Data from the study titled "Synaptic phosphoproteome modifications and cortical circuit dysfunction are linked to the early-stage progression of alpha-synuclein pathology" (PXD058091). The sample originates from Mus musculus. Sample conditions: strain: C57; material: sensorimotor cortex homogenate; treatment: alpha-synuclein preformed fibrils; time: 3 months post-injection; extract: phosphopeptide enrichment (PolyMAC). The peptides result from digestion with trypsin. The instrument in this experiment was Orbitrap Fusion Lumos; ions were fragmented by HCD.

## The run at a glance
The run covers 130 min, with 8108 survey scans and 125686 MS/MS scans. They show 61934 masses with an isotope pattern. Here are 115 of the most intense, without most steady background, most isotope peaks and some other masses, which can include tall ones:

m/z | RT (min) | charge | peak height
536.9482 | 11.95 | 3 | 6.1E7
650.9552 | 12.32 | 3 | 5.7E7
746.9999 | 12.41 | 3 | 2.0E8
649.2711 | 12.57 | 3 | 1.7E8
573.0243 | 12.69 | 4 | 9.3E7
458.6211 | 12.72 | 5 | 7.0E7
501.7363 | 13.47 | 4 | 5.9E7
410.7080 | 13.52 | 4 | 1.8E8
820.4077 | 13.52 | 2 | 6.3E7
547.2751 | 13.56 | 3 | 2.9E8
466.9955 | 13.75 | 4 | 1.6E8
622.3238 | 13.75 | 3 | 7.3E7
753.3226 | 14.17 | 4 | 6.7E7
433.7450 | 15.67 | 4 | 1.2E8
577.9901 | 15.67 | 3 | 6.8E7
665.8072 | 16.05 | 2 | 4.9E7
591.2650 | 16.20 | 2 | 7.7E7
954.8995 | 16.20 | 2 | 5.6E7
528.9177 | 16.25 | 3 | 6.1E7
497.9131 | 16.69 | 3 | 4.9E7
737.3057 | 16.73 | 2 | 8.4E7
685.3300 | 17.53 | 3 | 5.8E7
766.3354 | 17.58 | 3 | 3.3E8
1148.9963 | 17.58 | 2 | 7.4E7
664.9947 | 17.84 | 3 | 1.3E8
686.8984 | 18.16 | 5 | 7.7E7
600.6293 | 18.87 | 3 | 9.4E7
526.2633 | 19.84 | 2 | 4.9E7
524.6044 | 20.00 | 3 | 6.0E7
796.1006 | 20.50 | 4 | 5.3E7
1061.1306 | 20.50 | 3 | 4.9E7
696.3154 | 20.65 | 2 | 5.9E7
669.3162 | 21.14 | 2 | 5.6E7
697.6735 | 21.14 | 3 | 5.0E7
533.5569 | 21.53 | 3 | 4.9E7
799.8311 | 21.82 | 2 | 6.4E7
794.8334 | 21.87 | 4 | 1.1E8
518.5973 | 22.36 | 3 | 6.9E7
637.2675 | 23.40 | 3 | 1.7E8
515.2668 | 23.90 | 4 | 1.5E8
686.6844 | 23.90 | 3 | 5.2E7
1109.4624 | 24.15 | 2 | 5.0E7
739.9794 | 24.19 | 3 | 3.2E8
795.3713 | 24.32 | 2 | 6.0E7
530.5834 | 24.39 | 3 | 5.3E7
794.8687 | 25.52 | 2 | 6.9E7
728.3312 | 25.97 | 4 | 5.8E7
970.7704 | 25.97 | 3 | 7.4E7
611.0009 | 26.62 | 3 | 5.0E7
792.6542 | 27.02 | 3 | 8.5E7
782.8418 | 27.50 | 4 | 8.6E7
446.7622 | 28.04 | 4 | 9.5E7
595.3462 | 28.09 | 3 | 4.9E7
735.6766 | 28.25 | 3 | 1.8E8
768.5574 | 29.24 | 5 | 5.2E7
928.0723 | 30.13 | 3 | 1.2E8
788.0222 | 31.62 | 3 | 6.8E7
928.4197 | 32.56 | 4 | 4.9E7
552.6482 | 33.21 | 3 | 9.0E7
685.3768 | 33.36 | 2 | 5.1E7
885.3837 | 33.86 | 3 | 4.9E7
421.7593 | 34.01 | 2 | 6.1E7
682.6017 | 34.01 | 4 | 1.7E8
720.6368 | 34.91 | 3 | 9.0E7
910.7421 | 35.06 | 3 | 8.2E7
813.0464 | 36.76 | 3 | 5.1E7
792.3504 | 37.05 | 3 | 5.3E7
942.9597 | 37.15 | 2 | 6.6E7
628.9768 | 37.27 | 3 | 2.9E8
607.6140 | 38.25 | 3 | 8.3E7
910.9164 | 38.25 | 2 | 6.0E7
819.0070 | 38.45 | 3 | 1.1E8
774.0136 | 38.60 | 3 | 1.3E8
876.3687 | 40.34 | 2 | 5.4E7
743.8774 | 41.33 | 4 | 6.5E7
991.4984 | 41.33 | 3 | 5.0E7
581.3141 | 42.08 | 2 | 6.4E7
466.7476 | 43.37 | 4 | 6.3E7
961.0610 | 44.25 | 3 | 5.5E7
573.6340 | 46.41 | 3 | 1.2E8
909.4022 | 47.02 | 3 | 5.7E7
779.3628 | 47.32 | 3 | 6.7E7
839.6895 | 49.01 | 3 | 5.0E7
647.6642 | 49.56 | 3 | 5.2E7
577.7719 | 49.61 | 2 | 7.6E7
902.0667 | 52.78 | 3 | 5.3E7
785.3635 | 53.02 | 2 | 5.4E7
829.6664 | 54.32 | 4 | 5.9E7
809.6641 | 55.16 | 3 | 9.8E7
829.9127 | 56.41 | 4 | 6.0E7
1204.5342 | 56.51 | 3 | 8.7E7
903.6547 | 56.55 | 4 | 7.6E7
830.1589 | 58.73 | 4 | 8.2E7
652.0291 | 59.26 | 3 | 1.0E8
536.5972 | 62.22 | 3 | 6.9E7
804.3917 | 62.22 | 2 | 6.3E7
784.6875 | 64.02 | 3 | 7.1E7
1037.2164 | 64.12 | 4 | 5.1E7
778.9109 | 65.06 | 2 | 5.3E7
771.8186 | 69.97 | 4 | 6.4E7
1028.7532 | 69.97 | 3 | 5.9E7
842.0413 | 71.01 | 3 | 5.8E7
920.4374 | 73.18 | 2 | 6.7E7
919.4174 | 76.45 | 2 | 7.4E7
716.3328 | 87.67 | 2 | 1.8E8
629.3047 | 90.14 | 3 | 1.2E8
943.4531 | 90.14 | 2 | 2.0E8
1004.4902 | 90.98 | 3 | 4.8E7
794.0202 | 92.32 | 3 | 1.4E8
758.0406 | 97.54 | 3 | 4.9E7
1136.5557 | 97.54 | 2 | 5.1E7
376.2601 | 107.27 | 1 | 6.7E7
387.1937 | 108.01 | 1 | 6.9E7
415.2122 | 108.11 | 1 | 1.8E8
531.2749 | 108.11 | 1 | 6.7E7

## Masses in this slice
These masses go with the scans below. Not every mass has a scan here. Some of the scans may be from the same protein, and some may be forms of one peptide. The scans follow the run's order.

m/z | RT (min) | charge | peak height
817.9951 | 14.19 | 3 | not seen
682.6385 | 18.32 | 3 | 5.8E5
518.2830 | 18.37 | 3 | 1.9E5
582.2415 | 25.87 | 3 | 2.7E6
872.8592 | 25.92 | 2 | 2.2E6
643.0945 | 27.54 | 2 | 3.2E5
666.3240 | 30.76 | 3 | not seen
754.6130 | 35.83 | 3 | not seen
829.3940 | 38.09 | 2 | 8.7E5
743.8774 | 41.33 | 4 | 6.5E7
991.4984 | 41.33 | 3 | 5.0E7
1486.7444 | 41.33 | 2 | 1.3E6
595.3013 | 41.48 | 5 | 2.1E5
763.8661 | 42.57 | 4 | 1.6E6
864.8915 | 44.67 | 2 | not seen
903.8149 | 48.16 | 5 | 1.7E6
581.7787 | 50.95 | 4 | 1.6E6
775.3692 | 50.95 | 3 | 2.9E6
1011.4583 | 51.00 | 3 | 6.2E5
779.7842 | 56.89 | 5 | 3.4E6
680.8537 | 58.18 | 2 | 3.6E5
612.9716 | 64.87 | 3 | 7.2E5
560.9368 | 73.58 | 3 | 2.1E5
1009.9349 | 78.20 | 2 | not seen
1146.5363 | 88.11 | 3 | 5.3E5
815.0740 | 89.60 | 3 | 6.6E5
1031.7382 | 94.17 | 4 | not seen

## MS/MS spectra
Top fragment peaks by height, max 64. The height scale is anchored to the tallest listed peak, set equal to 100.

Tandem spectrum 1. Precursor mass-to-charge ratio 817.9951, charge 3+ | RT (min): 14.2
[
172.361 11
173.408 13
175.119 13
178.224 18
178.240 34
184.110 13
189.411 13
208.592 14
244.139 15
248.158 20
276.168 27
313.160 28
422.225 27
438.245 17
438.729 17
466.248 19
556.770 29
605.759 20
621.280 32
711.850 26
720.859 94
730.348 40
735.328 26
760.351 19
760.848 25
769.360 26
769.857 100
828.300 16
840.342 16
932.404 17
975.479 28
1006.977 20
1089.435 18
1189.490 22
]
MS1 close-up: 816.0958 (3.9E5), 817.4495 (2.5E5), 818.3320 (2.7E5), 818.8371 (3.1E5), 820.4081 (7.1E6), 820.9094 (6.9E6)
Best match: RSS[Phospho]PINSQSQTC[Carbamidomethyl]ES[Phospho]PNQDTR
Assignment confidence: 65%
Close rivals: RS[Phospho]SPINSQSQTC[Carbamidomethyl]ES[Phospho]PNQDTR, probability 10%
Peak annotations, assuming the first: {"y1": 175.119, "y2": 276.168, "y6": 730.348, "b2": 244.139, "b5": 621.280, "b6": 735.328, "y10-98": 1189.490, "b3-98": 313.160, "b8-18": 932.404}

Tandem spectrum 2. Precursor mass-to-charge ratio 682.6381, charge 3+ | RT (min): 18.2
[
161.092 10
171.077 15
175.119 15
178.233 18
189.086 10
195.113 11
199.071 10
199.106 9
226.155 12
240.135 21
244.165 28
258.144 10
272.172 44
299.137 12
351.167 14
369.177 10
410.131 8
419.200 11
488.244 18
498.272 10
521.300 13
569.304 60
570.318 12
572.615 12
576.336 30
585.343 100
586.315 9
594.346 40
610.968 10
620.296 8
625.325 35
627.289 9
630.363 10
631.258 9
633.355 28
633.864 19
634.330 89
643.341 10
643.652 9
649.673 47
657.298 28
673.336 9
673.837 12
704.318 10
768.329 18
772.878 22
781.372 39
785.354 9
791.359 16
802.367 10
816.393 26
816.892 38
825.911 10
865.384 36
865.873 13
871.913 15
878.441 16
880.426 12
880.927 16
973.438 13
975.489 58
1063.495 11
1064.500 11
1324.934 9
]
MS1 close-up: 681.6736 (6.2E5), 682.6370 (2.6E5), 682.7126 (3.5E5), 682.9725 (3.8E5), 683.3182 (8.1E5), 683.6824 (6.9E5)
Best match: STQSGSERAS[Phospho]PPPDAPEPR
Assignment confidence: 80%
Close rivals: STQSGS[Phospho]ERASPPPDAPEPR, probability 15%
Peak annotations, assuming the first: {"y1": 175.119, "y2": 272.172, "y4": 498.272, "y5": 569.304, "y7": 781.372, "y8": 878.441, "y9": 975.489, "y9^2+": 488.244, "y16^2+": 865.384, "b2": 189.086, "y15-98^2+": 772.878, "y16-98^2+": 816.393, "y17-98^2+": 880.426, "b2-18": 171.077, "b3-18": 299.137, "b10-98": 973.438, "a2": 161.092, "y16-98^2+ M+1": 816.892, "y17-98^2+ M+1": 880.927}

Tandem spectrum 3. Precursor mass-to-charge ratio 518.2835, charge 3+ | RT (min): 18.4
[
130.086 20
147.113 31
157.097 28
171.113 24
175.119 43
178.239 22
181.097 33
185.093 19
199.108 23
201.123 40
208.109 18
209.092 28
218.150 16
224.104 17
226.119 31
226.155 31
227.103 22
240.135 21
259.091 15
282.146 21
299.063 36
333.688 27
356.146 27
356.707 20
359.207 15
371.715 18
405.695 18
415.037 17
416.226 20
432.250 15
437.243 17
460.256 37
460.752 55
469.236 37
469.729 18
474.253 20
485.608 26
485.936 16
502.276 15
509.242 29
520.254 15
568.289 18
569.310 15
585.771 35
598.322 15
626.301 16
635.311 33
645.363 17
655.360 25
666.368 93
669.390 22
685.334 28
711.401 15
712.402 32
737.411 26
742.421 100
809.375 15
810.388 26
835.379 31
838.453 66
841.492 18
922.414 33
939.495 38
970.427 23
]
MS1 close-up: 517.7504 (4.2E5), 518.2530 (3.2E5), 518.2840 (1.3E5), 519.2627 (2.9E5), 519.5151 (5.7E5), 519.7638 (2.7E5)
Best match: DKPEEIVPASKPSR
Assignment confidence: 90%
Peak annotations: {"y1": 175.119, "y3": 359.207, "y6": 645.363, "y7": 742.421, "y7^2+": 371.715, "y8": 841.492, "y12^2+": 655.360, "y12^3+": 437.243, "y11-17^2+": 598.322, "b2-18": 226.119, "b2-17": 227.103}

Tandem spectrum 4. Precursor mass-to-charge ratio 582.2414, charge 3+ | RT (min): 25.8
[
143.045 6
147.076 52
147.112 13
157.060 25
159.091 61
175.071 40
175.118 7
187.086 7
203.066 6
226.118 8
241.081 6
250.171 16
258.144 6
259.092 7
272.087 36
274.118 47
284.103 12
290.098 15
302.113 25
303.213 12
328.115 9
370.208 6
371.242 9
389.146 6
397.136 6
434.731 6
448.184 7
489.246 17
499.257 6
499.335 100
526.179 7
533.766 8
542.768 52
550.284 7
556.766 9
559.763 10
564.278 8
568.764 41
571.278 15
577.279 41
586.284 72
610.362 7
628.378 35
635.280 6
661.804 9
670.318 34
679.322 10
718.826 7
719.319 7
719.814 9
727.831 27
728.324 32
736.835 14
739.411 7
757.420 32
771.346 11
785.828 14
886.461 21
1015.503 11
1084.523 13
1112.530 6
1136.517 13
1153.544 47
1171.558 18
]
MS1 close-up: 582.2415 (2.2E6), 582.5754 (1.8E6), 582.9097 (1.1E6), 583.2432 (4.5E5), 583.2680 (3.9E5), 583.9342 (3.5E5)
Best match: SSDWSS[Phospho]EEEEPVRK
Assignment confidence: 99%
Peak annotations: {"y1": 147.112, "y2": 303.213, "y4": 499.335, "y4^2+": 250.171, "y5": 628.378, "y6": 757.420, "y7": 886.461, "y8": 1015.503, "y12^2+": 785.828, "b2": 175.071, "b3": 290.098, "y5-18": 610.362, "y6-18": 739.411, "y6-18^2+": 370.208, "y7-18^2+": 434.731, "y8-18^2+": 499.257, "y9-98": 1084.523, "y9-98^2+": 542.768, "y10-98": 1171.558, "y10-98^2+": 586.284, "y11-98^2+": 679.322, "y12-98^2+": 736.835, "b2-18": 157.060, "b3-18": 272.087, "a2": 147.076, "internal SD": 203.066, "internal EE-18": 241.081, "internal EE": 259.092, "internal WS": 274.118, "internal DW": 302.113, "internal SDW": 389.146, "imm. W": 159.091}

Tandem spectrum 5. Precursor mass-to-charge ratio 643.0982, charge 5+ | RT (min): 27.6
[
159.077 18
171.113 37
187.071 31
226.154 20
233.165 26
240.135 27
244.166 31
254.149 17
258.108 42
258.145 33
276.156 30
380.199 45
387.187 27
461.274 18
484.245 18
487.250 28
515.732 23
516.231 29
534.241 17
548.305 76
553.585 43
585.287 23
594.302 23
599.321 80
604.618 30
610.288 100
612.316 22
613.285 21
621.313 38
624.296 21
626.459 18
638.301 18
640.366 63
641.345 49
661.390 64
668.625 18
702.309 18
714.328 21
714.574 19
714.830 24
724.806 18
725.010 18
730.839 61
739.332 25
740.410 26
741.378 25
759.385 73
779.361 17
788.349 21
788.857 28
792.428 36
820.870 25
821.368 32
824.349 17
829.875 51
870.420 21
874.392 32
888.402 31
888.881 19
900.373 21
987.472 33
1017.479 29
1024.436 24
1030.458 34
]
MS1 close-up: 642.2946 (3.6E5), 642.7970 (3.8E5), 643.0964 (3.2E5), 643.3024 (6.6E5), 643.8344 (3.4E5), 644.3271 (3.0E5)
Best match: ADAVLGEAHHHSDHHTGQTHGPPT[Phospho]PPTTPK as its M+1 isotope
Assignment confidence: 35%
Close rivals: ADAVLGEAHHHSDHHTGQT[Phospho]HGPPTPPTTPK as its M+1 isotope, probability 15%; ADAVLGEAHHHSDHHT[Phospho]GQTHGPPTPPTTPK as its M+1 isotope, probability 10%
Peak annotations, assuming the first: {"y2": 244.166, "y6": 640.366, "y17^3+": 624.296, "b2": 187.071, "b3": 258.108, "b12^2+": 613.285, "b14^2+": 739.332, "y2-18": 226.154, "a2": 159.077}

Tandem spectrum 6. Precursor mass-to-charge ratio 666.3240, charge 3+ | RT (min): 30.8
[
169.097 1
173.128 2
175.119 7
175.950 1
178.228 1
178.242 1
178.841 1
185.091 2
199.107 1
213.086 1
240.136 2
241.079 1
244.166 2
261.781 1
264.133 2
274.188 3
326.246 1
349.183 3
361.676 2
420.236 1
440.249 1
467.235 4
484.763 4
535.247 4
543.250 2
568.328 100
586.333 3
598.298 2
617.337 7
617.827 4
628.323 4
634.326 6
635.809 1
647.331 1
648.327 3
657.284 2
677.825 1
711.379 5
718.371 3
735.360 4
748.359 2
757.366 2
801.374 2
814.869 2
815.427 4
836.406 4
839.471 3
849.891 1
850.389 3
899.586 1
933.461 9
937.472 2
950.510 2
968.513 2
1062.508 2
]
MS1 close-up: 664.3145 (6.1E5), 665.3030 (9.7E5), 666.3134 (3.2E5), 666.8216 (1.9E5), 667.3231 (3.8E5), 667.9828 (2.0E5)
Best match: DPASRHAGNLTLHANS[Phospho]VR as its M+1 isotope
Assignment confidence: 40%
Close rivals: DPASRHAGNLT[Phospho]LHANSVR as its M+1 isotope, probability 35%
Peak annotations, assuming the first: {"y1": 175.119, "y2": 274.188, "b2": 213.086, "b5^2+": 264.133, "b7": 735.360, "y8-98^2+": 440.249, "y12-98^2+": 617.827, "a2": 185.091}

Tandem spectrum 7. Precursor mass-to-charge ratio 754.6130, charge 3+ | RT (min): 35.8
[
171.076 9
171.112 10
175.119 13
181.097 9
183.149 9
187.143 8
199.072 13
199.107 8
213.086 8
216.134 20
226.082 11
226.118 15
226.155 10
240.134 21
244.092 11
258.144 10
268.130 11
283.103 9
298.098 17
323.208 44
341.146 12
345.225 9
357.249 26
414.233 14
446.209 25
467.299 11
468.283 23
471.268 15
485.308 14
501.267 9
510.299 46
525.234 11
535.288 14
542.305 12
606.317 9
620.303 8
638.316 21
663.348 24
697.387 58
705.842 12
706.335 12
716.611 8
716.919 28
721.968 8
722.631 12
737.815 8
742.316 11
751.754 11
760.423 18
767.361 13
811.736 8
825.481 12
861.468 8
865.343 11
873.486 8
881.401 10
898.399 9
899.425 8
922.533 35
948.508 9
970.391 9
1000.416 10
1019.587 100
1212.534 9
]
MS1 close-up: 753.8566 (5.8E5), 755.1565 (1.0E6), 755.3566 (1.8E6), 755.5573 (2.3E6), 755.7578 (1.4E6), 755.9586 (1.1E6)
Best match: [Acetyl]-S[Phospho]NGYEDHMAEDC[Carbamidomethyl]RDDIGR
Assignment confidence: 60%
Close rivals: [Acetyl]-SNGY[Phospho]EDHMAEDC[Carbamidomethyl]RDDIGR, probability 30%
Peak annotations, assuming the first: {"y1": 175.119, "y3": 345.225, "y7^2+": 446.209, "y12^2+": 737.815, "b2-98": 226.082, "b3-98": 283.103}

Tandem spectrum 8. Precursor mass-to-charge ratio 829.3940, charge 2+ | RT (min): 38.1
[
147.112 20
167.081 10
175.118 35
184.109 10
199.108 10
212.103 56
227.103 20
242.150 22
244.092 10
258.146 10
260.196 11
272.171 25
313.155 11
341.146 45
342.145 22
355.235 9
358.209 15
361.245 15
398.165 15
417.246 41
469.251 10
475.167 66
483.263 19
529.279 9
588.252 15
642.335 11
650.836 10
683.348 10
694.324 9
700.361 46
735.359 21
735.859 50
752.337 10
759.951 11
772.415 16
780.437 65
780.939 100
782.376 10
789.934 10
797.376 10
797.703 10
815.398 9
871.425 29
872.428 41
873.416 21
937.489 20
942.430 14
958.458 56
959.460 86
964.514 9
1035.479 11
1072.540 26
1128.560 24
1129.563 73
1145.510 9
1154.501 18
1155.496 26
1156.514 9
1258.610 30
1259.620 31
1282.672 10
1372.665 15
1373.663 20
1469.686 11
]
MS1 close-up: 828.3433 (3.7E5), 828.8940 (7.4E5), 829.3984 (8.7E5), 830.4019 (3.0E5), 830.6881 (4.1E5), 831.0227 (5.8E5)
Best match: TSPNEGLSGN[Deamidated]PADLER
Assignment confidence: 99%
Peak annotations: {"y1": 175.118, "y3": 417.246, "y6": 700.361, "y7": 815.398, "y8": 872.428, "y9": 959.460, "y10": 1072.540, "y11": 1129.563, "y12": 1258.610, "y13": 1372.665, "y14": 1469.686, "y14^2+": 735.359, "y6-17": 683.348, "y7-18": 797.376, "y9-17": 942.430, "a3": 258.146, "y12 M+1": 1259.620, "y13 M+1": 1373.663}

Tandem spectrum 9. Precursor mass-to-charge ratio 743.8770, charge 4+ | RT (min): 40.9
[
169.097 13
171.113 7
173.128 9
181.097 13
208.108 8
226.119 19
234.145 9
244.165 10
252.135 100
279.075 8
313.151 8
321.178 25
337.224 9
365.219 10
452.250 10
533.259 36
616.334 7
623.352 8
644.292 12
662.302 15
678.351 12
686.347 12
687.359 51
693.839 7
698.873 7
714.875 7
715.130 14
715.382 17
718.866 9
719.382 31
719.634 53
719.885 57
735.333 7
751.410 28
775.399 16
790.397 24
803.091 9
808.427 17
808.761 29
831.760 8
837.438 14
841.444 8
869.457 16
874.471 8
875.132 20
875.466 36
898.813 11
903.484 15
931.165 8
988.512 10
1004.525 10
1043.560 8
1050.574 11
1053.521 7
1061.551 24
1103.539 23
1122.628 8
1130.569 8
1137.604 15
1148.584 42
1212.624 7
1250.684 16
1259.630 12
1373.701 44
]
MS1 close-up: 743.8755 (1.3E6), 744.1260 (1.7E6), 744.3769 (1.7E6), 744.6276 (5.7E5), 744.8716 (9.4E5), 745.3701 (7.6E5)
Best match: T[Phospho]PALSPQRPLTTQQPQSGTLKEPDSSK
Assignment confidence: 98%
Peak annotations: {"y2": 234.145, "y3": 321.178, "y5": 533.259, "y6": 662.302, "y7": 790.397, "y8": 903.484, "y8^2+": 452.250, "y9": 1004.525, "y10": 1061.551, "y11": 1148.584, "y13": 1373.701, "y13^2+": 687.359, "y22^3+": 808.427, "y23^3+": 837.438, "y24^3+": 875.132, "y25^3+": 898.813, "y26^3+": 931.165, "b2": 279.075, "y6-18": 644.292, "y11-18": 1130.569, "y12-17": 1259.630, "y13-18^2+": 678.351, "b2-98": 181.097, "b3-98": 252.135, "b4-98": 365.219, "b12-98^2+": 623.352, "b14-98^2+": 751.410, "p-98^4+": 719.382, "internal PA": 169.097, "internal PQ": 226.119, "internal SPQ": 313.151, "p-98^4+ M+1": 719.634, "p-98^4+ M+2": 719.885, "y22^3+ M+1": 808.761, "y24^3+ M+1": 875.466}

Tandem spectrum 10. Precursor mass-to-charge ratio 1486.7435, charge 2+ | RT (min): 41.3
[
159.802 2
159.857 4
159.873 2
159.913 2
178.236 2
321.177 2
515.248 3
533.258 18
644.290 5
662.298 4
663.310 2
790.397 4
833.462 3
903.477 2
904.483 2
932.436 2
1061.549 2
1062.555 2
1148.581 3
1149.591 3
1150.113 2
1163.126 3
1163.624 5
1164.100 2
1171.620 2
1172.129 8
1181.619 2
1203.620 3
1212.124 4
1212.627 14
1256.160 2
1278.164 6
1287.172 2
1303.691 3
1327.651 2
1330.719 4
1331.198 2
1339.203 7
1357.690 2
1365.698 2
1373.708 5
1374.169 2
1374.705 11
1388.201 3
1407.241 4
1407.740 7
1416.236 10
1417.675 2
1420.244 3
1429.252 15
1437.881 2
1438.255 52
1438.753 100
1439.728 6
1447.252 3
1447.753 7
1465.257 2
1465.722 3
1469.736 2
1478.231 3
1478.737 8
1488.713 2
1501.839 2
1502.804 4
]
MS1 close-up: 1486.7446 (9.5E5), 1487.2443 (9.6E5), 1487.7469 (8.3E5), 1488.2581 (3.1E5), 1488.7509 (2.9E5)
The same neutral mass as scan 9, in a different charge state and at about the same time. Recurring here: scan 9's y3, y5, y6, y7, y8, y10, y11 and y13.
Best match: T[Phospho]PALSPQRPLTTQQPQSGTLKEPDSSK
Assignment confidence: 75%
Close rivals: TPALS[Phospho]PQRPLTTQQPQSGTLKEPDSSK, probability 15%
Peak annotations, assuming the first: {"y3": 321.177, "y5": 533.258, "y6": 662.298, "y7": 790.397, "y8": 903.477, "y10": 1061.549, "y11": 1148.581, "y13": 1373.708, "y22^2+": 1212.124, "y5-18": 515.248, "y6-18": 644.290, "y22-17^2+": 1203.620, "y24-17^2+": 1303.691, "y25-17^2+": 1339.203, "b8-98": 833.462, "b22-98^2+": 1171.620, "p-17^2+": 1478.231, "y10 M+1": 1062.555, "y11 M+1": 1149.591, "p-17^2+ M+1": 1478.737}

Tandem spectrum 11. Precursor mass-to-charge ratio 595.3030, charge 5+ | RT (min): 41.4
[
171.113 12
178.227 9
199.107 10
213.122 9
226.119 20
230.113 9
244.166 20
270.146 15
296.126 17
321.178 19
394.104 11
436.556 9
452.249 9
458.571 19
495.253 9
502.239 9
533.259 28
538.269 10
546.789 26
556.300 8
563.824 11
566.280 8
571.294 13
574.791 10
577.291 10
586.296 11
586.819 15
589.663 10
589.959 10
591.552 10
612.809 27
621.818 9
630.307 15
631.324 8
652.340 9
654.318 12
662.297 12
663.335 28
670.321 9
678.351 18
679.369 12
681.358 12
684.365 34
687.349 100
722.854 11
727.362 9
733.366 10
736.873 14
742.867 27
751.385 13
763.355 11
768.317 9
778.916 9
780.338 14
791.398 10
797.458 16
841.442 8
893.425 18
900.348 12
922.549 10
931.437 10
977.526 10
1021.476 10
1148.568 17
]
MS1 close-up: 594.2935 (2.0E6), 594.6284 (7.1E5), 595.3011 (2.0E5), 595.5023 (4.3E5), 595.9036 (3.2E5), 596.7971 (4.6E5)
Same neutral mass as scan 9, in a different charge state. A modification may sit on another residue here, which would move the fragments between the two sites. Recurring here: scan 9's y3, y5, y6, y8^2+, y11 and y13^2+.
Best match: TPALS[Phospho]PQRPLTTQQPQSGTLKEPDSSK
Assignment confidence: 85%
Peak annotations: {"y3": 321.178, "y5": 533.259, "y6": 662.297, "y8^2+": 452.249, "y11": 1148.568, "y11^2+": 574.791, "y13^2+": 687.349, "y13^3+": 458.571, "y14^2+": 751.385, "y19^3+": 681.358, "b2": 199.107, "b3": 270.146, "b8": 931.437, "b10^2+": 571.294, "b11^2+": 621.818, "y11-17^2+": 566.280, "y12-17^2+": 630.307, "y13-18^2+": 678.351, "y14-17^2+": 742.867, "b11-18^2+": 612.809, "b12-18^2+": 663.335, "b13-18^2+": 727.362, "b14-18^2+": 791.398, "a2": 171.113, "internal PQ": 226.119, "internal TQ": 230.113}

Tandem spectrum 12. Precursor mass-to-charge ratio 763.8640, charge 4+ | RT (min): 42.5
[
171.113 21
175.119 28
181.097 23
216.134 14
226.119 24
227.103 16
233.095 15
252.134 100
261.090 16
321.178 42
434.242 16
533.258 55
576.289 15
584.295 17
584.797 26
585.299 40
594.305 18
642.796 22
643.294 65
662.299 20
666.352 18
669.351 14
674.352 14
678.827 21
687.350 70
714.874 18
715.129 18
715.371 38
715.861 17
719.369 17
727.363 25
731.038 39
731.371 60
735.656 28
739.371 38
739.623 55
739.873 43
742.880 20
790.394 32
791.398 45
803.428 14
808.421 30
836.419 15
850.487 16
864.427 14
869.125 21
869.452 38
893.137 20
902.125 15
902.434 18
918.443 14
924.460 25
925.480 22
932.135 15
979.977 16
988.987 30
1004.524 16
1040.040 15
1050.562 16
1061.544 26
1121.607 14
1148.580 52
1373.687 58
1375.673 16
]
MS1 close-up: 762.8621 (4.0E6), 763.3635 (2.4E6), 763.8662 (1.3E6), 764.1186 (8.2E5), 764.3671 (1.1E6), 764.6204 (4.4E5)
Against scan 9, the neutral mass is about 79.95 Da heavier. Recurring here: scan 9's y6, y7, y9, y10, y11, y13, y13^2+ and y22^3+.
Best match: T[Phospho]PALS[Phospho]PQRPLTTQQPQSGTLKEPDSSK
Assignment confidence: 70%
Close rivals: T[Phospho]PALSPQRPLT[Phospho]TQQPQSGTLKEPDSSK, probability 10%; T[Phospho]PALSPQRPLTT[Phospho]QQPQSGTLKEPDSSK, probability 5%
Peak annotations, assuming the first: {"y3": 321.178, "y5": 533.258, "y6": 662.299, "y7": 790.394, "y9": 1004.524, "y10": 1061.544, "y11": 1148.580, "y13": 1373.687, "y13^2+": 687.350, "y22^3+": 808.421, "y2-18": 216.134, "y13-17^2+": 678.827, "b2-98": 181.097, "b3-98": 252.134, "b13-98^2+": 727.363, "b14-98^2+": 791.398, "p-98^4+": 739.371, "internal PQ": 226.119, "internal EP": 227.103, "p-98^4+ M+1": 739.623, "p-98^4+ M+2": 739.873}

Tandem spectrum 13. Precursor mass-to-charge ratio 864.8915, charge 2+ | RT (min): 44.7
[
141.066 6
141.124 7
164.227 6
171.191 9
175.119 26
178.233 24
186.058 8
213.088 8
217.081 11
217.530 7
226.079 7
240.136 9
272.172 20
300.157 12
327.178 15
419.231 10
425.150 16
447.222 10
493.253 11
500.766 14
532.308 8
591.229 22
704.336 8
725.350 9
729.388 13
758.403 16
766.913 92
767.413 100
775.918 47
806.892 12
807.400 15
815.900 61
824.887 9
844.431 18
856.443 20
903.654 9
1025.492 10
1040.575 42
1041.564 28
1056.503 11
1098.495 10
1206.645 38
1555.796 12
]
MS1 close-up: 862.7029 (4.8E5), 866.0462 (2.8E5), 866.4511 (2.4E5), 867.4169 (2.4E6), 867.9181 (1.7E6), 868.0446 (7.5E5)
Best match: TRS[Phospho]PS[Phospho]PTLGESLAPR
Assignment confidence: 85%
Peak annotations: {"y1": 175.119, "y2": 272.172, "y7": 729.388, "y10": 1040.575, "b3": 425.150, "y12-98": 1206.645, "b3-98": 327.178, "b5-98": 591.229, "p-98^2+": 815.900, "internal LGE": 300.157}

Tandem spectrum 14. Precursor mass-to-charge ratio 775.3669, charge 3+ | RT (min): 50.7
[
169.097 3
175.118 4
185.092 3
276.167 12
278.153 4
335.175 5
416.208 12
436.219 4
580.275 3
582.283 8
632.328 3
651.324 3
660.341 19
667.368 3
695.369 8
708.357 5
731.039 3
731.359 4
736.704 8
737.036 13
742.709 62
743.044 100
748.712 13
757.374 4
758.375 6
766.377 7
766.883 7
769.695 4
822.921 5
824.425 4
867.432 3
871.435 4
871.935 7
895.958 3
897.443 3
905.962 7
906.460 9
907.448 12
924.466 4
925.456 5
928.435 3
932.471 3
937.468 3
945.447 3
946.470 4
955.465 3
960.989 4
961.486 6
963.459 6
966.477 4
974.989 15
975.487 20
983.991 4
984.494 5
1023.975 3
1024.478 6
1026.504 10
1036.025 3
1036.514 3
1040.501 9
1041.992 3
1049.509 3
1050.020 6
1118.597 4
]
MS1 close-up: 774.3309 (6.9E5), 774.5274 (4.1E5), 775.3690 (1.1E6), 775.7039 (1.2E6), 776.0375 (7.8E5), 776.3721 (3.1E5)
Best match: MQRPS[Phospho]LPDLSRPNTASGTGMK
Assignment confidence: 99%
Peak annotations: {"y2": 278.153, "y3": 335.175, "y4": 436.219, "y6": 580.275, "y10": 963.459, "y13^2+": 660.341, "y15^2+": 766.377, "y16^2+": 822.921, "b3": 416.208, "b19^2+": 1023.975, "y10-18": 945.447, "y15-18^2+": 757.374, "y18-98^2+": 905.962, "y19-17^2+": 1024.478, "b5-98": 582.283, "b6-98": 695.369, "b8-98": 907.448, "b11-98^2+": 632.328, "b16-98^2+": 867.432, "b17-98^2+": 895.958, "b18-98^2+": 946.470, "b19-98^2+": 974.989, "b20-98^2+": 1040.501, "p-98^3+": 742.709, "p-17^3+": 769.695, "p-98^3+ M+1": 743.044, "y15^2+ M+1": 766.883, "y18-98^2+ M+1": 906.460, "b19-98^2+ M+1": 975.487}

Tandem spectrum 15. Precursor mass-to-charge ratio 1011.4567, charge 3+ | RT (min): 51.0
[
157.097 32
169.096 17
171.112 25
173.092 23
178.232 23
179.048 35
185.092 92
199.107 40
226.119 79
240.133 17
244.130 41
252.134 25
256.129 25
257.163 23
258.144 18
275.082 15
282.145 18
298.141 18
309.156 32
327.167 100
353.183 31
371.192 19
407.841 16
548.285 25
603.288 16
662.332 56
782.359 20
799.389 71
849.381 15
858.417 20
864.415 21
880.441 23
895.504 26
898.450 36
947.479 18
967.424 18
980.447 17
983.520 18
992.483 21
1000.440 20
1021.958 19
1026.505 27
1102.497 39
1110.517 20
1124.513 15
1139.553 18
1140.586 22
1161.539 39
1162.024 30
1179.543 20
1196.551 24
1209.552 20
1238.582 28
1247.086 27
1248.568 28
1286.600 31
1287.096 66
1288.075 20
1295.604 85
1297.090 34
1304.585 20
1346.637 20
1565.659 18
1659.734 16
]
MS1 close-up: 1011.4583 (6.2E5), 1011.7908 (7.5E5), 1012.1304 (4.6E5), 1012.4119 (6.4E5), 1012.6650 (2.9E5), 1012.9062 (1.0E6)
Best match: AATTPTATYNSDRDNS[Phospho]FLQVHNC[Carbamidomethyl]IQK
Assignment confidence: 55%
Close rivals: AATTPTATYNS[Phospho]DRDNSFLQVHNC[Carbamidomethyl]IQK, probability 30%
Peak annotations, assuming the first: {"y4": 548.285, "y5": 662.332, "y6": 799.389, "y7": 898.450, "y8": 1026.505, "b3": 244.130, "b10": 992.483, "y2-18": 257.163, "y2-17": 258.144, "y6-17": 782.359, "y18-98^2+": 1110.517, "y20-98^2+": 1196.551, "y21-98^2+": 1247.086, "y22-98^2+": 1295.604, "b3-18": 226.119, "b4-18": 327.167, "internal ATTP": 371.192}

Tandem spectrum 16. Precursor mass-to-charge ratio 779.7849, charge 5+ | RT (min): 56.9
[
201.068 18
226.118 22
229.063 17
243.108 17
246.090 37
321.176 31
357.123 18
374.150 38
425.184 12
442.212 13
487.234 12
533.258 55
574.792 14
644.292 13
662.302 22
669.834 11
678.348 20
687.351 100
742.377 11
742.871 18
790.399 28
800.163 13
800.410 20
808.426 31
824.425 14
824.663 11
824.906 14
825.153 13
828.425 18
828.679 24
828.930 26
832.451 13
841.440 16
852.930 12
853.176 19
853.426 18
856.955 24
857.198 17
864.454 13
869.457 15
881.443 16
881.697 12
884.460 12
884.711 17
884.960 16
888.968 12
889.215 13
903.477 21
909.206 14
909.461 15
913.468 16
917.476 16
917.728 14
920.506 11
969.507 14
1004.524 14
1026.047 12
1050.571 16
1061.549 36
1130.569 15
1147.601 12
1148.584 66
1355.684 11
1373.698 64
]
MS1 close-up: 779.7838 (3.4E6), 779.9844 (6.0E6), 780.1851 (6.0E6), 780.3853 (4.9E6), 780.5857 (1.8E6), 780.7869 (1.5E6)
Relative to scan 9, this peptide measures about 922.41 Da heavier. Shared peaks include that scan's y7, y8, y9, y10, y11, y13, y13^2+ and y22^3+.
Best match: MNQLLS[Phospho]RTPALS[Phospho]PQRPLTTQQPQSGTLKEPDSSK
Assignment confidence: 50%
Close rivals: MNQLLS[Phospho]RT[Phospho]PALSPQRPLTTQQPQSGTLKEPDSSK, probability 25%; MNQLLS[Phospho]RTPALSPQRPLT[Phospho]TQQPQSGTLKEPDSSK, probability 5%; MNQLLS[Phospho]RTPALSPQRPLTT[Phospho]QQPQSGTLKEPDSSK, probability 5%
Peak annotations, assuming the first: {"y3": 321.176, "y5": 533.258, "y6": 662.302, "y7": 790.399, "y8": 903.477, "y9": 1004.524, "y10": 1061.549, "y11": 1148.584, "y11^2+": 574.792, "y13": 1373.698, "y13^2+": 687.351, "y22^3+": 808.426, "b2": 246.090, "b3": 374.150, "b4": 487.234, "y6-18": 644.292, "y11-18": 1130.569, "y13-18": 1355.684, "y13-18^2+": 678.348, "y14-18^2+": 742.377, "y14-17^2+": 742.871, "b2-17": 229.063, "b3-17": 357.123, "internal PQ": 226.118, "internal NQ": 243.108}

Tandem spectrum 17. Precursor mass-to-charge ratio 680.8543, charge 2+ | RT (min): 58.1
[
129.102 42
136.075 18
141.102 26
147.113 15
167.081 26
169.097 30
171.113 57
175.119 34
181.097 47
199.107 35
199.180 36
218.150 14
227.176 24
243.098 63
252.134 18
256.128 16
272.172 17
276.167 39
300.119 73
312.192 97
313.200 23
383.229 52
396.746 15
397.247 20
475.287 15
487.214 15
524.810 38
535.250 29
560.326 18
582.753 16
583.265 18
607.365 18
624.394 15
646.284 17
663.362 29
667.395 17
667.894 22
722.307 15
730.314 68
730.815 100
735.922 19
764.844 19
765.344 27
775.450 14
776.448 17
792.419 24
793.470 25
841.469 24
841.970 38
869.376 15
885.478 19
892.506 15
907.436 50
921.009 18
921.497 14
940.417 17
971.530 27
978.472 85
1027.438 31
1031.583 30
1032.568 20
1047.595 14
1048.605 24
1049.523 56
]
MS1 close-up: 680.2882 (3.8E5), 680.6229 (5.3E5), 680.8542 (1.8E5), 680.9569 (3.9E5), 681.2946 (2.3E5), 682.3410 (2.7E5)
Best match: ALTPADWQM[Oxidation]IAK
Assignment confidence: 90%
Peak annotations: {"y1": 147.113, "y2": 218.150, "y7": 907.436, "y8": 978.472, "b4": 383.229, "y1-18": 129.102}

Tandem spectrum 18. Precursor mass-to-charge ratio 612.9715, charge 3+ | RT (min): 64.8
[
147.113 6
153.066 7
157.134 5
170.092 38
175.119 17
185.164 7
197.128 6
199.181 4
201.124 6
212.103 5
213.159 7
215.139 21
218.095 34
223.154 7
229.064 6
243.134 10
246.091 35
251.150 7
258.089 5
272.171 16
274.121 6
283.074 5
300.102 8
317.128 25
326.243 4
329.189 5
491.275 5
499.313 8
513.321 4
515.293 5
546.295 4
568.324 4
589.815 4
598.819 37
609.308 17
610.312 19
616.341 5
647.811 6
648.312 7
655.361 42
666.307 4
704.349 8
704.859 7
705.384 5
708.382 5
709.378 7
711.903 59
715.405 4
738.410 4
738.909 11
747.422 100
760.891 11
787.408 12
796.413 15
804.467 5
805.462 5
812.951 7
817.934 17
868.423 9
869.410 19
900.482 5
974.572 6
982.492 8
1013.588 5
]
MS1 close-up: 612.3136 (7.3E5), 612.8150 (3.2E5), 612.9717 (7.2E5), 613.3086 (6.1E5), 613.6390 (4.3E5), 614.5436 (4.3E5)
Best match: NMALLSQLYHS[Phospho]PARR
Assignment confidence: 98%
Peak annotations: {"y1": 175.119, "y4": 499.313, "y5": 666.307, "y10^2+": 647.811, "y11^2+": 704.349, "y12^2+": 760.891, "y13^2+": 796.413, "b2": 246.091, "b3": 317.128, "y5-98": 568.324, "y6-98": 705.384, "y8-98^2+": 491.275, "y10-98^2+": 598.819, "y11-98^2+": 655.361, "y12-98^2+": 711.903, "y13-98^2+": 747.422, "y13-18^2+": 787.408, "y14-98^2+": 812.951, "b2-17": 229.064, "b3-17": 300.102, "b13-98^2+": 704.859, "a2": 218.095, "internal LS": 201.124, "y10^2+ M+1": 648.312}

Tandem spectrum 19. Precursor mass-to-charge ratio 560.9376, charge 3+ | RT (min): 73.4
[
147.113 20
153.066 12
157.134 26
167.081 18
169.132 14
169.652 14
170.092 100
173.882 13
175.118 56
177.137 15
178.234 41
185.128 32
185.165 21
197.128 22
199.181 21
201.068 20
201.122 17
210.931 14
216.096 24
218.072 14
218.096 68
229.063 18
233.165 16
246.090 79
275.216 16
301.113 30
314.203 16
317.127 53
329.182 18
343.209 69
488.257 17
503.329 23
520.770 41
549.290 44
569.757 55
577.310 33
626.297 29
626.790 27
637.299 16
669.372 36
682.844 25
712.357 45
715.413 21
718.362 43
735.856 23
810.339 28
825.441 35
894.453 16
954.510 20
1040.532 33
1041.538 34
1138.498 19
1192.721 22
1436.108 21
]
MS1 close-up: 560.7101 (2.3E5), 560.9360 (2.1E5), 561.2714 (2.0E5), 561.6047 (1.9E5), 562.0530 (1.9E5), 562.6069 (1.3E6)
Compared with scan 18, this peptide measures about 156.10 Da lighter. The peaks in common include scan 18's b2, b3 and y1. Shifted by that mass, divided by the ion's charge: that scan's y4 to 343.209 (y3 here), y10^2+ to 569.757 (y9^2+ here), y11^2+ to 626.297 (y10^2+ here), y12^2+ to 682.844 (y11^2+ here), y13^2+ to 718.362 (y12^2+ here).
Best match: NMALLSQLYHS[Phospho]PAR
Assignment confidence: 99%
Peak annotations: {"y1": 175.118, "y3": 343.209, "y6": 810.339, "y9": 1138.498, "y9^2+": 569.757, "y10^2+": 626.297, "y11^2+": 682.844, "y12^2+": 718.362, "b2": 246.090, "b3": 317.127, "y5-98": 549.290, "y6-98": 712.357, "y7-98": 825.441, "y9-98": 1040.532, "y9-98^2+": 520.770, "y10-98^2+": 577.310, "y12-98^2+": 669.372, "b2-17": 229.063, "a2": 218.096, "internal AL-28": 157.134, "internal AL": 185.128, "internal LS": 201.122, "internal SQ": 216.096, "internal LSQ": 329.182, "y9-98 M+1": 1041.538}

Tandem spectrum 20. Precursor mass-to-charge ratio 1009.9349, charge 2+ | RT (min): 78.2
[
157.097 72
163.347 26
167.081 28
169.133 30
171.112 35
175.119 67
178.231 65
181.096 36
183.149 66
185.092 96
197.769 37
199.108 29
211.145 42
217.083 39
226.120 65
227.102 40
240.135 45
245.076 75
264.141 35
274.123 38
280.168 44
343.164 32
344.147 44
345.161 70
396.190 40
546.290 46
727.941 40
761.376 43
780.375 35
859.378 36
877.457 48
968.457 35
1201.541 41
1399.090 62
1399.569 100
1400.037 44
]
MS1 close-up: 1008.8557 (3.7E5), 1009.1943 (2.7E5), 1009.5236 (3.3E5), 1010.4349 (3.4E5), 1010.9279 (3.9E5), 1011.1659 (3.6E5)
Best match: no reliable match

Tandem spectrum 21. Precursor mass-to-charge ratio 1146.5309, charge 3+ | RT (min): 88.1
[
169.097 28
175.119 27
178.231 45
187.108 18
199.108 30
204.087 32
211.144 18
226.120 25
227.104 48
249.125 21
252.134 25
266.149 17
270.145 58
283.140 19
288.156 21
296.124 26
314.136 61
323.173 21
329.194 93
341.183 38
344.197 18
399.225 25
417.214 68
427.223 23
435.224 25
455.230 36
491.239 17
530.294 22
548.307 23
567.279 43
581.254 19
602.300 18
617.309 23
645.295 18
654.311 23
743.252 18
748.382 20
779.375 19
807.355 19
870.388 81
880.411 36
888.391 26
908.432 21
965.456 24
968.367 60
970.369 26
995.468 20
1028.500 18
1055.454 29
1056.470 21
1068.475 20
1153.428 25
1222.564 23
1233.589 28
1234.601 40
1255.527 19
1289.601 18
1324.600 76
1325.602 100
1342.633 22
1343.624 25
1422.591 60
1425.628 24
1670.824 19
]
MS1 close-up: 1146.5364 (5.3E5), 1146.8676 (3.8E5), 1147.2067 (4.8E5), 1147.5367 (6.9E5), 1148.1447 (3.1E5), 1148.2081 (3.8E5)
Best match: SVTFIEAQPEPTAAPTDIFPATGQPQSC[Carbamidomethyl]S[Phospho]PGR
Assignment confidence: 75%
Close rivals: SVTFIEAQPEPTAAPTDIFPATGQPQS[Phospho]C[Carbamidomethyl]SPGR, probability 15%
Peak annotations, assuming the first: {"y1": 175.119, "y3": 329.194, "y6": 743.252, "y8": 968.367, "y13": 1422.591, "b2": 187.108, "b3": 288.156, "b4": 435.224, "b5": 548.307, "b7": 748.382, "y8-98": 870.388, "y13-98": 1324.600, "b2-18": 169.097, "b3-18": 270.145, "b4-18": 417.214, "b5-18": 530.294, "internal GQP": 283.140, "internal PTD-18": 296.124, "internal PTD": 314.136, "internal PTAA": 341.183, "internal PEPTAA": 567.279, "y13-98 M+1": 1325.602}

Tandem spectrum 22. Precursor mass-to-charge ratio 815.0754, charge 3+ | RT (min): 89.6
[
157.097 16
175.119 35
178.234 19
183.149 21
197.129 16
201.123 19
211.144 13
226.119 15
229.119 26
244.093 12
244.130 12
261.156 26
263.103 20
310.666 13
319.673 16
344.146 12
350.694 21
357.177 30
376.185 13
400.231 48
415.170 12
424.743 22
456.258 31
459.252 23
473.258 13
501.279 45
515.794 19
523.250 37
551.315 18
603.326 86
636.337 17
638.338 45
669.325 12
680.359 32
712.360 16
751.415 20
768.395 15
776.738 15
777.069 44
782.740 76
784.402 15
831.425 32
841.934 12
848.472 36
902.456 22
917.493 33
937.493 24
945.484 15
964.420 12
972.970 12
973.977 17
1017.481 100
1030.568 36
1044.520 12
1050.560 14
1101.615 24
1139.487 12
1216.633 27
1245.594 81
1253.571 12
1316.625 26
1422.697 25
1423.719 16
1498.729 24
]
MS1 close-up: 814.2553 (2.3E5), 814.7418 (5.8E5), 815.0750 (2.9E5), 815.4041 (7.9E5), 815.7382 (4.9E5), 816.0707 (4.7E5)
Best match: KGLEFPMTDLDM[Oxidation]LSPIHTPQR as its M+1 isotope
Assignment confidence: 70%
Close rivals: KGLEFPM[Oxidation]TDLDMLSPIHTPQR as its M+1 isotope, probability 15%
Peak annotations, assuming the first: {"y1": 175.119, "y3": 400.231, "y4": 501.279, "y5": 638.338, "y5^2+": 319.673, "y6": 751.415, "y7": 848.472, "y7^2+": 424.743, "y12": 1423.719, "y12^2+": 712.360, "y5-18^2+": 310.666, "y8-18": 917.493, "y8-18^2+": 459.252, "y9-18": 1030.568, "y9-18^2+": 515.794, "internal DLD": 344.146}

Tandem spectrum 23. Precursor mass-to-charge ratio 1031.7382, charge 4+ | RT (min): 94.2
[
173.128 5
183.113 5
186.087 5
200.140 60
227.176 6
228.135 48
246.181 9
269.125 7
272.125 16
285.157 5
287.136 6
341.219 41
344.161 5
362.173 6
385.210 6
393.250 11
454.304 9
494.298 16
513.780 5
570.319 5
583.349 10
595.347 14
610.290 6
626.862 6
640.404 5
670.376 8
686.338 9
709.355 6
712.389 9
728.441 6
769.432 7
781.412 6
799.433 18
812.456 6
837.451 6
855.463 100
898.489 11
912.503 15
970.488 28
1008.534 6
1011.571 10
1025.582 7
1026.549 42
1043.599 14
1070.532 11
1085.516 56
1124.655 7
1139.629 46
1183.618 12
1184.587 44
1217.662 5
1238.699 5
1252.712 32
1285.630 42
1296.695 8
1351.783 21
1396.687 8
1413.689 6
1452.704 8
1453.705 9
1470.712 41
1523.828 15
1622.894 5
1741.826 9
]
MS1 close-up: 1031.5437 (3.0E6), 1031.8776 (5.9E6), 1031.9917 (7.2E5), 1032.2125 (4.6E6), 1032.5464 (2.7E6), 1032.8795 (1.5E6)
Best match: S[Phospho]SQGSSMEIDPQATEPGQLRPDDSLTVSSPFAAAIAGAVR
Assignment confidence: 30%
Close rivals: SSQGS[Phospho]SMEIDPQATEPGQLRPDDSLTVSSPFAAAIAGAVR, probability 10%; SS[Phospho]QGSSMEIDPQATEPGQLRPDDSLTVSSPFAAAIAGAVR, probability 10%; SSQGSS[Phospho]MEIDPQATEPGQLRPDDSLTVSSPFAAAIAGAVR, probability 5%
Peak annotations, assuming the first: {"y8": 728.441, "y11": 1043.599, "y13": 1217.662, "y23^3+": 781.412, "y11-17^2+": 513.780}
Further peaks fit a co-eluting peptide: NIILEEGKEILVGDVGQTVDDPYTTFVK (3+), giving b2 228.135, y2 246.181, b3 341.219, y3 393.250, b4 454.304, y4 494.298, b5 583.349, y5 595.347, b6 712.389, y7 855.463, y8 970.488, b9 1026.549, y9 1085.516, b10 1139.629, y10 1184.587, b11 1252.712, y11 1285.630, b12 1351.783, y12 1413.689, y13 1470.712, b14 1523.828, b15 1622.894, y16 1741.826

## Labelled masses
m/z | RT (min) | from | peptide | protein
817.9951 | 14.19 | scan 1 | RSS[Phospho]PINSQSQTC[Carbamidomethyl]ES[Phospho]PNQDTR (uncertain) | Unc80, if the peptide is right
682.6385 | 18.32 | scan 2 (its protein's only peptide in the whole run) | STQSGSERAS[Phospho]PPPDAPEPR (site uncertain) | Mapk4 (rests on one peptide)
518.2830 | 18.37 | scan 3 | DKPEEIVPASKPSR | Shank2
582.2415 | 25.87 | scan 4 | SSDWSS[Phospho]EEEEPVRK | Atl1
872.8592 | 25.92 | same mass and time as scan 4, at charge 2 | SSDWSS[Phospho]EEEEPVRK | Atl1
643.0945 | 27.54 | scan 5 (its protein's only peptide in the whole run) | ADAVLGEAHHHSDHHTGQTHGPPT[Phospho]PPTTPK as its M+1 isotope (only a guess) | Sox8, if the peptide is right (rests on one peptide)
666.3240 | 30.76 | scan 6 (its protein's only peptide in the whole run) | DPASRHAGNLTLHANS[Phospho]VR as its M+1 isotope (only a guess) | Cdr2l, if the peptide is right (rests on one peptide)
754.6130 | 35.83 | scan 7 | [Acetyl]-S[Phospho]NGYEDHMAEDC[Carbamidomethyl]RDDIGR (site uncertain) | Elavl1
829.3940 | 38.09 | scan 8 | TSPNEGLSGN[Deamidated]PADLER | Atp2b1
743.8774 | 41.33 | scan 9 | T[Phospho]PALSPQRPLTTQQPQSGTLKEPDSSK | Syn2
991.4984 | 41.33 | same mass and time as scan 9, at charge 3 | T[Phospho]PALSPQRPLTTQQPQSGTLKEPDSSK | Syn2
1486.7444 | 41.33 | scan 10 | T[Phospho]PALSPQRPLTTQQPQSGTLKEPDSSK (site uncertain) | Syn2
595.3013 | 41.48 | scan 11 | TPALS[Phospho]PQRPLTTQQPQSGTLKEPDSSK | Syn2
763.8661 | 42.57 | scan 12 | T[Phospho]PALS[Phospho]PQRPLTTQQPQSGTLKEPDSSK (site uncertain) | Syn2
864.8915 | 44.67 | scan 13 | TRS[Phospho]PS[Phospho]PTLGESLAPR | Phldb1
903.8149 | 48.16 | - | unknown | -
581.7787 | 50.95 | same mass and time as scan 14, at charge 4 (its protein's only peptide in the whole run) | MQRPS[Phospho]LPDLSRPNTASGTGMK | Wipf2 (rests on one peptide)
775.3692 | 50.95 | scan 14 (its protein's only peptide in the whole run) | MQRPS[Phospho]LPDLSRPNTASGTGMK | Wipf2 (rests on one peptide)
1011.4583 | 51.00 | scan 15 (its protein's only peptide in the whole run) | AATTPTATYNSDRDNS[Phospho]FLQVHNC[Carbamidomethyl]IQK (site uncertain) | Cacng2 (rests on one peptide)
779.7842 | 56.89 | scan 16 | MNQLLS[Phospho]RTPALS[Phospho]PQRPLTTQQPQSGTLKEPDSSK (site uncertain) | Syn2
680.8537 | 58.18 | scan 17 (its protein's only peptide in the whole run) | ALTPADWQM[Oxidation]IAK | gag-pol (rests on one peptide)
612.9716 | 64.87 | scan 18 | NMALLSQLYHS[Phospho]PARR | Elavl1
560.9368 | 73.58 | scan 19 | NMALLSQLYHS[Phospho]PAR | Elavl1
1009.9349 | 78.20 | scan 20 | unknown | -
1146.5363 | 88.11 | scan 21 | SVTFIEAQPEPTAAPTDIFPATGQPQSC[Carbamidomethyl]S[Phospho]PGR (site uncertain) | Unc80
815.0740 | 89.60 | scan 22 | KGLEFPMTDLDM[Oxidation]LSPIHTPQR as its M+1 isotope (site uncertain) | Tom1
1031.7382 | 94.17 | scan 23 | S[Phospho]SQGSSMEIDPQATEPGQLRPDDSLTVSSPFAAAIAGAVR (only a guess) | Shank2, if the peptide is right

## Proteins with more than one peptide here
- Scans 7, 18 and 19: 3 peptides of ELAV-like protein 1 (Elavl1, P70372). These scans cover residues 2-19 and 192-206 of its 326 residues.
- Scans 9, 10, 11, 12 and 16: 2 peptides of Synapsin-2 (Syn2, Q64332). These scans cover residues 415-448 of its 586 residues.